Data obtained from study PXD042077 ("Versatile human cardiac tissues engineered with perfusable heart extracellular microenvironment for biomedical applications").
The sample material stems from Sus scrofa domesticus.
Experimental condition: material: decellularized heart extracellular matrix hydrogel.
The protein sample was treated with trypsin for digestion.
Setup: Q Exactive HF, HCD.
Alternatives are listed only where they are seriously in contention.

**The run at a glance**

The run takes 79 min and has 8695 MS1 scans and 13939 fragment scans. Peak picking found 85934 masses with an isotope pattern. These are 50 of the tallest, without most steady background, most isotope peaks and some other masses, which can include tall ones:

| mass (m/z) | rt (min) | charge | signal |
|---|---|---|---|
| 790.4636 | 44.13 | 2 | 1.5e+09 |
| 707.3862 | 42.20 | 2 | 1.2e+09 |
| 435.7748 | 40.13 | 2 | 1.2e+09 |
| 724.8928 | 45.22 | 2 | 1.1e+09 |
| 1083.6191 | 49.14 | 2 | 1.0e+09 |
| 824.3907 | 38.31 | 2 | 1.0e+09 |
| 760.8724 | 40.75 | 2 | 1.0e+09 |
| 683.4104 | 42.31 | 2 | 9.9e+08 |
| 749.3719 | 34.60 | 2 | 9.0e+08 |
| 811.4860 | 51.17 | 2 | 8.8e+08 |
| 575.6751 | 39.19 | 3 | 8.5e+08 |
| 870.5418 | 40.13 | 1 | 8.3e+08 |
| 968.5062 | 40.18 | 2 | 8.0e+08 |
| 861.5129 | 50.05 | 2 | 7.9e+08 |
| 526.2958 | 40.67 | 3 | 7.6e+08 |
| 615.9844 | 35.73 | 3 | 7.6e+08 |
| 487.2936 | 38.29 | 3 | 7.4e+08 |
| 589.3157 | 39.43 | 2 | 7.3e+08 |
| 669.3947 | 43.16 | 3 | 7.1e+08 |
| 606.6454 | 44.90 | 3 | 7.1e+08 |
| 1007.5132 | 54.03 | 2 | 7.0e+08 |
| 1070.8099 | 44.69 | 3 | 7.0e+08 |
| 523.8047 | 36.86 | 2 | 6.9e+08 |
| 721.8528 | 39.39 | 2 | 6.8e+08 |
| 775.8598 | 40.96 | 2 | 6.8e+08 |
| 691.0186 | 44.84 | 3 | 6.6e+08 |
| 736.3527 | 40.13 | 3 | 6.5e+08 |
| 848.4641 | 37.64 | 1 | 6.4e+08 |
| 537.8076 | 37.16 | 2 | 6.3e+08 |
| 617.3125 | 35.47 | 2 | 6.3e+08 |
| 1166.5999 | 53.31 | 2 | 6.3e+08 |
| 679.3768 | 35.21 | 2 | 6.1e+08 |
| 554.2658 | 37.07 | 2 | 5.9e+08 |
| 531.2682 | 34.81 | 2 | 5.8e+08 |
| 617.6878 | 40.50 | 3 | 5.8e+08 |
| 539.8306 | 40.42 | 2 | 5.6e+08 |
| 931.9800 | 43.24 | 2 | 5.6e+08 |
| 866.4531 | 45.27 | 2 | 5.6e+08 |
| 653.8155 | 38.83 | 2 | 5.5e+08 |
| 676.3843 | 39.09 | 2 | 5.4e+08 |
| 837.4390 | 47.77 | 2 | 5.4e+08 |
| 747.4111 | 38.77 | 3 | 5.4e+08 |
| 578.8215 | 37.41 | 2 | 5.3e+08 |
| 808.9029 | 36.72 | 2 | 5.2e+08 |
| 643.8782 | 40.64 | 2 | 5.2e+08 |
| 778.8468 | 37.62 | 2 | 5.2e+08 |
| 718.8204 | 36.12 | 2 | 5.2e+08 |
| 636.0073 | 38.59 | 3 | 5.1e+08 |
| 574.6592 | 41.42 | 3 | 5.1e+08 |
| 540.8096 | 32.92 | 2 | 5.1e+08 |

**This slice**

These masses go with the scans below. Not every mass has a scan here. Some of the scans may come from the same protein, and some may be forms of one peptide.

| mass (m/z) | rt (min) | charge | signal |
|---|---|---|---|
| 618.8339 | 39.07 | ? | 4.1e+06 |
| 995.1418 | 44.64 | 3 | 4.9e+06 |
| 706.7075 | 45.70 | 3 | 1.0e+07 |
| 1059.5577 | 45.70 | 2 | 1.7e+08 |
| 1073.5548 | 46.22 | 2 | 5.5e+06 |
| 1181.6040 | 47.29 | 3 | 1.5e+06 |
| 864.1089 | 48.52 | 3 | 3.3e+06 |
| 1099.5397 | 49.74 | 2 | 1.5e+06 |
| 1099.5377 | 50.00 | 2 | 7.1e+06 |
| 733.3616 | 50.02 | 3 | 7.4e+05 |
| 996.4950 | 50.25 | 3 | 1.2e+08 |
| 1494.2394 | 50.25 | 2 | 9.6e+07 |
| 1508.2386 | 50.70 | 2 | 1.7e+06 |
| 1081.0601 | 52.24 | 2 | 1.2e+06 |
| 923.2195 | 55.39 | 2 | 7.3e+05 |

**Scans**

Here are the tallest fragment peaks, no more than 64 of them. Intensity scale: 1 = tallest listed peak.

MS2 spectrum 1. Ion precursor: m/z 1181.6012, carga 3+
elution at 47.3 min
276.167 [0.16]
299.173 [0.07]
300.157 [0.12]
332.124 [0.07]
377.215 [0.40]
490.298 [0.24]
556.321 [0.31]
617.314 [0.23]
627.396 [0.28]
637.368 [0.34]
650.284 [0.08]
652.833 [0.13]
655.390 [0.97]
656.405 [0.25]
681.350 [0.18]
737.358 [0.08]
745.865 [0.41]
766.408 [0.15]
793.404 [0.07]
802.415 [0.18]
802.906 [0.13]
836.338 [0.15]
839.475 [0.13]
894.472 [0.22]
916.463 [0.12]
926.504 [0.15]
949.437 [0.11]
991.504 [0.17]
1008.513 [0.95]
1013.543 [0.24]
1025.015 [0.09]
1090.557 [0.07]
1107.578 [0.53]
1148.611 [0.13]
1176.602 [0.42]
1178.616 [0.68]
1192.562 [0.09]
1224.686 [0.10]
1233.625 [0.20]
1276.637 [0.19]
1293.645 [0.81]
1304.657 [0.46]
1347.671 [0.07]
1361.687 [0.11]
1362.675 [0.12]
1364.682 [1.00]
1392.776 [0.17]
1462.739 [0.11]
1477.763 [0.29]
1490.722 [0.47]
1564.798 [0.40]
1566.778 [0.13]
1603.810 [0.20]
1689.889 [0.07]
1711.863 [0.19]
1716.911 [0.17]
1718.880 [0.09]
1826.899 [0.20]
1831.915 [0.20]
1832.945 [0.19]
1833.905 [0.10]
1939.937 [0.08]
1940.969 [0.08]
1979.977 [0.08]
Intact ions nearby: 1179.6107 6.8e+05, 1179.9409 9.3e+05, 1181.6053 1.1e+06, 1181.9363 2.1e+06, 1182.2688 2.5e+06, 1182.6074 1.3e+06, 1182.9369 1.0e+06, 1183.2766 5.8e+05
Possible peptides: {"[Carbamidomethyl]-LGATRVPSSSYGAGELLDFSLADAVNQEFLTTR": "70%"}
Assigned peaks:
  276.17 y2
  299.17 b3
  300.16 GEL internal
  377.22 y3
  490.30 y4
  556.32 b5
  617.31 b12^2
  627.40 a6
  637.37 y5
  652.83 b13^2
  655.39 b6
  681.35 b14^2
  737.36 b15-NH3^2
  745.87 b15^2
  766.41 y6
  793.40 b16-H2O^2
  802.42 b16^2
  839.48 b8
  894.47 y7
  916.46 b18^2
  926.50 b9
  1008.51 y8
  1013.54 b10
  1090.56 y9-NH3
  1107.58 y9
  1148.61 a11
  1176.60 b11
  1178.62 y10
  1233.63 b12
  1293.65 y11
  1304.66 b13
  1347.67 y12-NH3
  1361.69 b14
  1364.68 y12
  1462.74 a15
  1477.76 y13
  1490.72 b15
  1564.80 y14
  1603.81 b16
  1711.86 y15
  1716.91 b17
  1826.90 y16
  1831.92 b18

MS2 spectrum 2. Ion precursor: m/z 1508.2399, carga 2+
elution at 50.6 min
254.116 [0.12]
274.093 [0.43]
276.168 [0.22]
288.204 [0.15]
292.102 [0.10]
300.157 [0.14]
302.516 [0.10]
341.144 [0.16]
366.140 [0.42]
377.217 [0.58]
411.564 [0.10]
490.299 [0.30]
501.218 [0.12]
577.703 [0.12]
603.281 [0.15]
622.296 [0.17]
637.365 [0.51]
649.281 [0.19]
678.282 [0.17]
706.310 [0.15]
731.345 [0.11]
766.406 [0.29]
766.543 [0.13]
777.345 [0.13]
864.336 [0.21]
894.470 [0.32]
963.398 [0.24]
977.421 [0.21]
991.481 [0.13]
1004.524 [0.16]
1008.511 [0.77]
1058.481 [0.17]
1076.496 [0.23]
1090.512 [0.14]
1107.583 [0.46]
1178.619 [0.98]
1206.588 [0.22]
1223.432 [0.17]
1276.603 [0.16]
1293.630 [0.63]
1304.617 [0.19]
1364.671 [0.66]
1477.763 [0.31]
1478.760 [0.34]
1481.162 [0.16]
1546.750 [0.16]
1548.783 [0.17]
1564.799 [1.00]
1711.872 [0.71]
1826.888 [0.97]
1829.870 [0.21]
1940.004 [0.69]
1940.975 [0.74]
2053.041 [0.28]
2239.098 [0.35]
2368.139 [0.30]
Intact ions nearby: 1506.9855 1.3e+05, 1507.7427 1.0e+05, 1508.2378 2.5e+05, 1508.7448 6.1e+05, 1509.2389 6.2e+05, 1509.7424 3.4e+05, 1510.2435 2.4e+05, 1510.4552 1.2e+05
Possible peptides: {"VPS[Formyl]SSYGAGELLDFSLADAVNQEFLTTR": "30%", "VPSS[Formyl]SYGAGELLDFSLADAVNQEFLTTR": "30%", "VPSSS[Formyl]YGAGELLDFSLADAVNQEFLTTR": "30%"}
Same sequence; the site is what is uncertain.
Assigned peaks for the first candidate:
  276.17 y2
  300.16 GEL internal
  377.22 y3
  490.30 y4
  637.37 y5
  649.28 b6
  706.31 b7
  766.41 y6
  777.35 b8
  894.47 y7
  963.40 b10
  991.48 y8-NH3
  1008.51 y8
  1058.48 b11-H2O
  1076.50 b11
  1107.58 y9
  1178.62 y10
  1276.60 y11-NH3
  1293.63 y11
  1304.62 b13
  1364.67 y12
  1477.76 y13
  1478.76 y13 M+1
  1564.80 y14
  1711.87 y15
  1826.89 y16
  1940.00 y17
  2053.04 y18
  2239.10 y20

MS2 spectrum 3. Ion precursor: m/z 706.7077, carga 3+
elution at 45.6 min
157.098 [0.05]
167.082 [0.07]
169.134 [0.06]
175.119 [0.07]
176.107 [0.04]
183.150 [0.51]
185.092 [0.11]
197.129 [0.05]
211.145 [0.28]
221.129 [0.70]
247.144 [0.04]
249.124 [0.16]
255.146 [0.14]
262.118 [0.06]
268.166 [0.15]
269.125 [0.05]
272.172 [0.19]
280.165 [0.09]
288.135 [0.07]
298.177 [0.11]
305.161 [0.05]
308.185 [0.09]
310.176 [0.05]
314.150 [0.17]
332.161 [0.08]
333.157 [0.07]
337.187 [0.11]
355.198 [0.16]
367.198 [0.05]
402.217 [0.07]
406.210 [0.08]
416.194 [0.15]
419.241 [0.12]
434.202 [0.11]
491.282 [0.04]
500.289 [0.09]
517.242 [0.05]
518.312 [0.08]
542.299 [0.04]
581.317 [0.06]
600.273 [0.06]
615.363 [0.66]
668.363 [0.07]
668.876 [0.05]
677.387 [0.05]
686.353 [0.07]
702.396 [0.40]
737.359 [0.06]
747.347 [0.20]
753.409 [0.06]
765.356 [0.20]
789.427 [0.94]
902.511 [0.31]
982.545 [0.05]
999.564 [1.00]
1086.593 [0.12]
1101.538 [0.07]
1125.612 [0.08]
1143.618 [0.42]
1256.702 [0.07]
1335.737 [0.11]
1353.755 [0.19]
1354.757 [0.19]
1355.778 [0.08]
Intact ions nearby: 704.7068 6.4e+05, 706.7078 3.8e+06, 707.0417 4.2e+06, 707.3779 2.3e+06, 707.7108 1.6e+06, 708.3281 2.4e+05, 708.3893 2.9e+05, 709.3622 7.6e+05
Possible peptides: {"TFGGAPSFPLGSPLSSPVFPR": "99%"}
Assigned peaks:
  157.10 PS-CO internal
  167.08 PS-H2O internal
  169.13 PV-CO internal
  175.12 y1
  183.15 PL-CO internal
  185.09 PS internal
  197.13 PV internal
  211.15 PL internal
  221.13 a2
  247.14 VF internal
  249.12 b2
  255.15 y2-NH3
  262.12 FGG internal
  268.17 PLG internal
  272.17 y2
  280.17 SPL-H2O internal
  288.14 b3-H2O
  298.18 SPL internal
  308.19 y5^2
  314.15 PSF-H2O internal
  332.16 PSF internal
  333.16 FGGA internal
  355.20 PLGS internal
  402.22 y3-NH3
  406.21 a5
  416.19 b5-H2O
  419.24 y3
  434.20 b5
  491.28 y9-H2O^2
  500.29 y9^2
  518.31 y4
  542.30 PSFPL internal
  600.27 b7-H2O
  615.36 y5
  677.39 y13^2
  702.40 y6
  737.36 a8
  747.35 b8-H2O
  765.36 b8
  789.43 y7
  902.51 y8
  982.55 y9-NH3
  999.56 y9
  1086.59 y10
  1101.54 b12-H2O
  1125.61 y11-H2O
  1143.62 y11
  1256.70 y12
  1335.74 y13-H2O
  1353.76 y13
  1354.76 y13 M+1

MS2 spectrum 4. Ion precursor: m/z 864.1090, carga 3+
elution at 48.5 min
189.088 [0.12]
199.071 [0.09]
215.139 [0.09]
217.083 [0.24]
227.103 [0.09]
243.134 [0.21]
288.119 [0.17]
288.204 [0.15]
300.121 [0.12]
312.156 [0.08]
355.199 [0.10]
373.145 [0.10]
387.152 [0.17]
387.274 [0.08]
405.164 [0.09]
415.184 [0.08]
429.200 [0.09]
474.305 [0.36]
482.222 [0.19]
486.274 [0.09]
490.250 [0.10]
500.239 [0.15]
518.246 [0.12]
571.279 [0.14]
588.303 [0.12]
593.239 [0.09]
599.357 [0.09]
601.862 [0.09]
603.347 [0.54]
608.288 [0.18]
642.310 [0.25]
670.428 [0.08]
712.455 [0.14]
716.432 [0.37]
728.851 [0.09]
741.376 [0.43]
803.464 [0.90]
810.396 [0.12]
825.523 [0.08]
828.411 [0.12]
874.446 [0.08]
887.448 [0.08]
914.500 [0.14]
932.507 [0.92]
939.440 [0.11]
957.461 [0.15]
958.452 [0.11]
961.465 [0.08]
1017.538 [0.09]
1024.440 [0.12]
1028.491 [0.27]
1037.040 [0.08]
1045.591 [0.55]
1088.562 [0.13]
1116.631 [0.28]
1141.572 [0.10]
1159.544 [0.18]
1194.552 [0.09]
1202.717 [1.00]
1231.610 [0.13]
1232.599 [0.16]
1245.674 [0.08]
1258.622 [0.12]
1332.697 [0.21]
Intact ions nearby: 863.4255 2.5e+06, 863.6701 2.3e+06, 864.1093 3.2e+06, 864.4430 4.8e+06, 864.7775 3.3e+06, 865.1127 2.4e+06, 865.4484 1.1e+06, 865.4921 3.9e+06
Possible peptides: {"STESLPEKTDAVSEALESLESVLR": "99%"}
Assigned peaks:
  189.09 b2
  199.07 ES-H2O internal
  215.14 LE-CO internal
  217.08 ES internal
  227.10 PE internal
  243.13 LE internal
  288.12 TDA internal
  288.20 y2
  300.12 b3-H2O
  355.20 PEK internal
  387.15 b4-H2O
  387.27 y3
  405.16 b4
  474.31 y4
  490.25 a5
  500.24 b5-H2O
  518.25 b5
  571.28 b11-H2O^2
  603.35 y5
  642.31 PEKTDA internal
  716.43 y6
  728.85 b14-H2O^2
  803.46 y7
  914.50 y8-H2O
  932.51 y8
  1037.04 y19^2
  1045.59 y9
  1116.63 y10
  1159.54 b11
  1245.67 y11
  1258.62 b12
  1332.70 y12

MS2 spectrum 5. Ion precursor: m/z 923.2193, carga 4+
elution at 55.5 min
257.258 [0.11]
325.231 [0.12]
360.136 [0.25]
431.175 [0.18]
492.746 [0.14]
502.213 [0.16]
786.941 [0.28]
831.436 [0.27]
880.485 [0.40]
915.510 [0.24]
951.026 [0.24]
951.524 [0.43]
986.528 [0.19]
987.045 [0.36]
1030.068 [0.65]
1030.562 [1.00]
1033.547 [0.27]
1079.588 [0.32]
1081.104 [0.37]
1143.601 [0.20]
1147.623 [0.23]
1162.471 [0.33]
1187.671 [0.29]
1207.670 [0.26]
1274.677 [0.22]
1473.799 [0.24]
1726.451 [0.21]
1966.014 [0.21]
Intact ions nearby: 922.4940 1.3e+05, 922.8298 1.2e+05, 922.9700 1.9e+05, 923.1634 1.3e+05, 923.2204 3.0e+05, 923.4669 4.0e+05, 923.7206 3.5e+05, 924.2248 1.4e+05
Possible peptides: unknown

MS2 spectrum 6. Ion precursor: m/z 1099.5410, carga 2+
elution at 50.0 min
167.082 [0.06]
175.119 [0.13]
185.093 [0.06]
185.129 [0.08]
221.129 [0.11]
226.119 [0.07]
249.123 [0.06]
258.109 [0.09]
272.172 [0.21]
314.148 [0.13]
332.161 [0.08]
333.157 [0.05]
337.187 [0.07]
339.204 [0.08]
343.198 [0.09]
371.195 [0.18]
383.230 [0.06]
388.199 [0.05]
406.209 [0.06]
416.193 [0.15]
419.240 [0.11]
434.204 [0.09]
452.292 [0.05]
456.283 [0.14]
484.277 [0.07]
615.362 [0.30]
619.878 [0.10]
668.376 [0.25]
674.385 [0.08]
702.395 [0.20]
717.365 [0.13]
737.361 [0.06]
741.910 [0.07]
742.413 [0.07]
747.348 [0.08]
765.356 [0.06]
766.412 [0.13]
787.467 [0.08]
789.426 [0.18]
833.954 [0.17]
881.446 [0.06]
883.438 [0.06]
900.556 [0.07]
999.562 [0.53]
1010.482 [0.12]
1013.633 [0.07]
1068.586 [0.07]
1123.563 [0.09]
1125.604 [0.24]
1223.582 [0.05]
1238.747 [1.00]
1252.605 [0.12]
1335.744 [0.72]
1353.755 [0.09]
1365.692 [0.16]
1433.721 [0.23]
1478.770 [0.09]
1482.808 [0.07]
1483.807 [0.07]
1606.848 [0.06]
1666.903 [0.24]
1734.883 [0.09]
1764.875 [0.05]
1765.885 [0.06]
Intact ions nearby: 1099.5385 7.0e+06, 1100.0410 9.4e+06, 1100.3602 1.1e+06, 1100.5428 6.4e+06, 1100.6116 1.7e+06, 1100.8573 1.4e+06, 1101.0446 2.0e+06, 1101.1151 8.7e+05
Compared with scan 3, the neutral mass is about 79.97 Da heavier. Recurring here: that scan's b8, y1, y2, y3, y5, y6, y7 and y9. Moved by the same mass, divided by the ion's charge: that scan's y11 to 1223.58, y13 to 1433.72, y13^2 to 717.37.
Possible peptides: {"TFGGAPSFPLGS[Phospho]PLSSPVFPR": "99%"}
Assigned peaks:
  167.08 PS-H2O internal
  175.12 y1
  185.09 PS internal
  221.13 a2
  226.12 GAP internal
  249.12 b2
  272.17 y2
  314.15 PSF-H2O internal
  332.16 PSF internal
  333.16 FGGA internal
  371.20 SSPV internal
  406.21 a5
  416.19 b5-H2O
  419.24 y3
  434.20 b5
  615.36 y5
  668.38 y13-H3PO4^2
  702.40 y6
  717.37 y13^2
  737.36 a8
  741.91 y14-H3PO4^2
  742.41 y14-H3PO4^2 M+1
  747.35 b8-H2O
  765.36 b8
  789.43 y7
  833.95 y16-H3PO4^2
  999.56 y9
  1068.59 y10-H3PO4
  1125.60 y11-H3PO4
  1223.58 y11
  1335.74 y13-H3PO4
  1433.72 y13
  1482.81 y14-H3PO4
  1483.81 y14-H3PO4 M+1
  1666.90 y16-H3PO4
  1764.88 y16
  1765.89 y16 M+1

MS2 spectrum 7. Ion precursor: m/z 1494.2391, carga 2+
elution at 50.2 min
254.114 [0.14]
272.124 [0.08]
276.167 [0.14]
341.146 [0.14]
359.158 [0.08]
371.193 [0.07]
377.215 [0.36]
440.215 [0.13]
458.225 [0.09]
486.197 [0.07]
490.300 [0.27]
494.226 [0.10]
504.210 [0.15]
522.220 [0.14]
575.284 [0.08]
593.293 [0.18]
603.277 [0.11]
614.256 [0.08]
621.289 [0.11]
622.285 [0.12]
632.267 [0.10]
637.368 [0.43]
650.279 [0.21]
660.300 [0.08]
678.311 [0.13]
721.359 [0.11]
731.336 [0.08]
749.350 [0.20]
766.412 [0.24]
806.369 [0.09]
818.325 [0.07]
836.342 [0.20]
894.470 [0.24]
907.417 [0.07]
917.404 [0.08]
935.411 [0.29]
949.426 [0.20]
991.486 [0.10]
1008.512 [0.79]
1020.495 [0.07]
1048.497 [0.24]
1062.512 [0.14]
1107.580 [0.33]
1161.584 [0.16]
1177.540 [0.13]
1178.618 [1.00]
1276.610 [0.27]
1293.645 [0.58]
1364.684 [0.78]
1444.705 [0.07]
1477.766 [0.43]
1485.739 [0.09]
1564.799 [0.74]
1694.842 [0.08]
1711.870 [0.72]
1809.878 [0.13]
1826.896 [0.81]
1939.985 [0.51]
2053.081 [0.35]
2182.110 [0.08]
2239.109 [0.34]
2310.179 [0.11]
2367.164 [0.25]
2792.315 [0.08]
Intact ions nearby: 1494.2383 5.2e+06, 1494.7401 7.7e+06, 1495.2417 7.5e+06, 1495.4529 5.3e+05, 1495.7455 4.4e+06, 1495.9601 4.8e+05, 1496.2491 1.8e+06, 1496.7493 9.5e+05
Possible peptides: {"VPSSSYGAGELLDFSLADAVNQEFLTTR": "99%"}
Assigned peaks:
  254.11 PSS-H2O internal
  272.12 PSS internal
  276.17 y2
  359.16 PSSS internal
  371.19 b4
  377.22 y3
  440.22 b5-H2O
  458.23 b5
  490.30 y4
  522.22 PSSSY internal
  593.29 a6
  603.28 b6-H2O
  621.29 b6
  637.37 y5
  660.30 b7-H2O
  678.31 b7
  731.34 b8-H2O
  749.35 b8
  766.41 y6
  806.37 b9
  894.47 y7
  907.42 a10
  917.40 b10-H2O
  935.41 b10
  991.49 y8-NH3
  1008.51 y8
  1020.50 a11
  1048.50 b11
  1107.58 y9
  1161.58 b12
  1178.62 y10
  1276.61 b13
  1293.65 y11
  1364.68 y12
  1444.71 y27^2
  1477.77 y13
  1564.80 y14
  1694.84 b17
  1711.87 y15
  1826.90 y16
  1939.99 y17
  2053.08 y18
  2182.11 y19
  2310.18 y21

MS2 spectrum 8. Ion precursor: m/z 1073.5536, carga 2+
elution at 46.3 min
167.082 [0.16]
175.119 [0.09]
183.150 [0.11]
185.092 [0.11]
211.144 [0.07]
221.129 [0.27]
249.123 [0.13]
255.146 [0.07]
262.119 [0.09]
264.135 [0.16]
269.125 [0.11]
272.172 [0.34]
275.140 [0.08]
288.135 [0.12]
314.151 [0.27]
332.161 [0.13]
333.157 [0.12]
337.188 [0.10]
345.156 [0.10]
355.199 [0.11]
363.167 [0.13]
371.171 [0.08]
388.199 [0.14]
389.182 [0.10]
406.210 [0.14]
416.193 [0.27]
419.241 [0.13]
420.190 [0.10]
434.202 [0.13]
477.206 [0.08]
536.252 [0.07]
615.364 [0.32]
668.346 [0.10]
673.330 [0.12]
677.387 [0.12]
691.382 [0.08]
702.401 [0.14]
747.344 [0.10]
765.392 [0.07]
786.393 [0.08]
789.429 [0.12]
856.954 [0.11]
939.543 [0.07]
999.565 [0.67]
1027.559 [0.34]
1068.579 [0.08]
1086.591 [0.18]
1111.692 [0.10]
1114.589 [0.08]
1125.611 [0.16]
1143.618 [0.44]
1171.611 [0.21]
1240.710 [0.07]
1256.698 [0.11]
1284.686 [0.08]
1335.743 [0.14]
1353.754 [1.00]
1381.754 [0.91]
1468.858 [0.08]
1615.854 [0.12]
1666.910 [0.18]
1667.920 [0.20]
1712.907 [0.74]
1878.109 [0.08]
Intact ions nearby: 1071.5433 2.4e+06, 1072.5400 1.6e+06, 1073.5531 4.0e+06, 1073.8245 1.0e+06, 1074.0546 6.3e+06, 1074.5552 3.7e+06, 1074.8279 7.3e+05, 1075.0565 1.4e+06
Possible peptides: {"TFGGAPS[Formyl]FPLGSPLSSPVFPR": "50%", "TFGGAPSFPLGS[Formyl]PLSSPVFPR": "25%"}
Same sequence; the site is what is uncertain.
Assigned peaks for the first candidate:
  167.08 SP-H2O internal
  175.12 y1
  183.15 PL-CO internal
  185.09 SP internal
  211.14 PL internal
  221.13 a2
  249.12 b2
  255.15 y2-NH3
  262.12 FGG internal
  272.17 y2
  288.14 b3-H2O
  333.16 FGGA internal
  345.16 b4-H2O
  355.20 PLGS internal
  363.17 b4
  406.21 a5
  416.19 b5-H2O
  419.24 y3
  434.20 b5
  615.36 y5
  677.39 y13^2
  702.40 y6
  789.43 y7
  856.95 y16^2
  999.57 y9
  1068.58 y10-H2O
  1086.59 y10
  1125.61 y11-H2O
  1143.62 y11
  1256.70 y12
  1335.74 y13-H2O
  1353.75 y13
  1615.85 y15
  1712.91 y16

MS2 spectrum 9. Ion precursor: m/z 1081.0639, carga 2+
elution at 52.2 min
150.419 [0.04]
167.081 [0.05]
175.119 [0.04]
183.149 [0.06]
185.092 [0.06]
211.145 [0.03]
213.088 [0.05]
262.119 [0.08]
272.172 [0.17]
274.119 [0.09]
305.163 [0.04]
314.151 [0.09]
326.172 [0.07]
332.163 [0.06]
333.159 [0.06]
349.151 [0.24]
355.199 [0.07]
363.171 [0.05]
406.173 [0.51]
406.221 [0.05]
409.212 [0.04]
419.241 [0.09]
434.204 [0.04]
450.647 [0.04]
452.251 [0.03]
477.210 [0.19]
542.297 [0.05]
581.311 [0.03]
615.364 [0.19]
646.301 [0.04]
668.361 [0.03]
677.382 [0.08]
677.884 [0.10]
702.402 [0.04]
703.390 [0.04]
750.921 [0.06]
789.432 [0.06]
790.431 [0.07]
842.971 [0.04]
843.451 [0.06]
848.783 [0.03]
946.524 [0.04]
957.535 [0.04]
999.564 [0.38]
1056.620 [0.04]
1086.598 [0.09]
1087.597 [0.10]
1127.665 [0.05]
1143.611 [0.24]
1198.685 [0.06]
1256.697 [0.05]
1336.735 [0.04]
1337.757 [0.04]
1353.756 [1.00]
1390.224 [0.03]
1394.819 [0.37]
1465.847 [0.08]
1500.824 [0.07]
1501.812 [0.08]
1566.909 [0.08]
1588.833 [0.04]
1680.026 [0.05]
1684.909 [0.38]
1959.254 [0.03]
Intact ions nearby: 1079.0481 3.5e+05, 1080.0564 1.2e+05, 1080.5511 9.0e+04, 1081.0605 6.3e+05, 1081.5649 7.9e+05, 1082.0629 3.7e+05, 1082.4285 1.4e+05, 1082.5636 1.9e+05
Relative to scan 3, this peptide measures about 43.01 Da heavier. The peaks in common include scan 3's y6, y7, y9, y10, y11, y12, y13 and y13^2. Shifted by that mass: scan 3's b5 to 477.21.
Possible peptides: {"[Carbamyl]-TFGGAPSFPLGSPLSSPVFPR": "90%"}
Assigned peaks:
  167.08 PS-H2O internal
  175.12 y1
  183.15 PL-CO internal
  185.09 PS internal
  211.15 PL internal
  262.12 FGG internal
  272.17 y2
  274.12 b2-H2O
  314.15 PSF-H2O internal
  332.16 PSF internal
  333.16 FGGA internal
  349.15 b3
  355.20 PLGS internal
  406.17 b4
  419.24 y3
  452.25 PLGSP internal
  477.21 b5
  542.30 PSFPL internal
  615.36 y5
  677.38 y13^2
  677.88 y13^2 M+1
  702.40 y6
  750.92 y14^2
  789.43 y7
  999.56 y9
  1086.60 y10
  1087.60 y10 M+1
  1143.61 y11
  1256.70 y12
  1336.74 y13-NH3
  1353.76 y13
  1500.82 y14
  1684.91 y16

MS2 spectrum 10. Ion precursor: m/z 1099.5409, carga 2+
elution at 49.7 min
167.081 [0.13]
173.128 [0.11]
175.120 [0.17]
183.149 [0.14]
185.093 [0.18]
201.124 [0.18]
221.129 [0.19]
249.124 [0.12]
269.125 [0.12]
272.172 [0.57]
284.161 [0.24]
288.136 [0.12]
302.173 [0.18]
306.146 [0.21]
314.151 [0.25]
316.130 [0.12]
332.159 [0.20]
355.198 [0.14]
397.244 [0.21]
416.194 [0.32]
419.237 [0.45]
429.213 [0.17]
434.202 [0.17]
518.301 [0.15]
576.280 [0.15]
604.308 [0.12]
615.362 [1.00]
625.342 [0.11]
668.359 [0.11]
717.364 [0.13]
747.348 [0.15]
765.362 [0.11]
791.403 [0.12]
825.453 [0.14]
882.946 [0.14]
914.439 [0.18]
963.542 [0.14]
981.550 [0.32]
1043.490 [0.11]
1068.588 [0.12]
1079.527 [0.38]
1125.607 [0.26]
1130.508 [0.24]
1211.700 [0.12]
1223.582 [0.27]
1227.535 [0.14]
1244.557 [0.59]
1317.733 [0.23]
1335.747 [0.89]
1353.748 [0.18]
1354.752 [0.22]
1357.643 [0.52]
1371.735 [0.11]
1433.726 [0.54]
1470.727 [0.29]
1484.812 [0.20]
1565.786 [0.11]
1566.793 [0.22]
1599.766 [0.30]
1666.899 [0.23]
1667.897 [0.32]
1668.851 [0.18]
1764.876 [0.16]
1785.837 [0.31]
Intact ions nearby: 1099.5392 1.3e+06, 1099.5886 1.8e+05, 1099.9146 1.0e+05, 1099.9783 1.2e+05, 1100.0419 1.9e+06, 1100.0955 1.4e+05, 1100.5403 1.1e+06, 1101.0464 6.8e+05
Same precursor as scan 6 and at about the same time. A modification may sit on another residue here, which would move the fragments between the two sites. The peaks in common include scan 6's y1, y2, y3, y5, y11, y13, y13^2 and y16.
Possible peptides: {"TFGGAPSFPLGSPLSS[Phospho]PVFPR": "85%", "TFGGAPSFPLGSPLS[Phospho]SPVFPR": "10%"}
Same sequence; the site is what is uncertain.
Assigned peaks for the first candidate:
  167.08 PS-H2O internal
  173.13 LS-CO internal
  175.12 y1
  185.09 PS internal
  201.12 LS internal
  221.13 a2
  249.12 b2
  272.17 y2
  288.14 b3-H2O
  306.15 b3
  314.15 PSF-H2O internal
  332.16 PSF internal
  355.20 PLGS internal
  416.19 b5-H2O
  419.24 y3
  429.21 PSFP internal
  434.20 b5
  518.30 y4
  615.36 y5
  717.36 y13^2
  747.35 b8-H2O
  765.36 b8
  882.95 y16^2
  981.55 y9-H3PO4
  1068.59 y10-H3PO4
  1079.53 y9
  1125.61 y11-H3PO4
  1223.58 y11
  1335.75 y13-H3PO4
  1433.73 y13
  1666.90 y16-H3PO4
  1667.90 y16-H3PO4 M+1
  1764.88 y16

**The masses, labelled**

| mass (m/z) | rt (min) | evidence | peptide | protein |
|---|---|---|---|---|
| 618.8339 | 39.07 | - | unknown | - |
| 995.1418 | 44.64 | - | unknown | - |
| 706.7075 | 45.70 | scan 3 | TFGGAPSFPLGSPLSSPVFPR | DES |
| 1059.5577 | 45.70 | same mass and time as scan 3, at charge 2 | TFGGAPSFPLGSPLSSPVFPR | DES |
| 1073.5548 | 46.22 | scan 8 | TFGGAPS[Formyl]FPLGSPLSSPVFPR (only a guess) | DES, if the peptide is right |
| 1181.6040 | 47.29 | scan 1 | [Carbamidomethyl]-LGATRVPSSSYGAGELLDFSLADAVNQEFLTTR (uncertain) | DES, if the peptide is right |
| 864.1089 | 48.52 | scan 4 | STESLPEKTDAVSEALESLESVLR | Utrophin (A0A4X1VQ13) |
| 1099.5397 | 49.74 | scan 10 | TFGGAPSFPLGSPLSS[Phospho]PVFPR (site uncertain) | DES |
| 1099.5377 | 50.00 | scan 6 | TFGGAPSFPLGS[Phospho]PLSSPVFPR | DES |
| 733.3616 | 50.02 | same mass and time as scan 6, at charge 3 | TFGGAPSFPLGS[Phospho]PLSSPVFPR | DES |
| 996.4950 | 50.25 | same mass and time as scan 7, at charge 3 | VPSSSYGAGELLDFSLADAVNQEFLTTR | DES |
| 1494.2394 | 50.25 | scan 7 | VPSSSYGAGELLDFSLADAVNQEFLTTR | DES |
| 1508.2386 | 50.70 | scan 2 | VPS[Formyl]SSYGAGELLDFSLADAVNQEFLTTR (site uncertain) | DES |
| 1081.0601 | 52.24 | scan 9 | [Carbamyl]-TFGGAPSFPLGSPLSSPVFPR | DES |
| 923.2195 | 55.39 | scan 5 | unknown | - |

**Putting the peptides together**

- Scans 2, 3, 6, 7, 9 and 10: 2 peptides of Desmin (DES, P02540). These scans cover residues 17-37 and 79-106 of its 471 residues. Scans 1 and 8 may belong here too.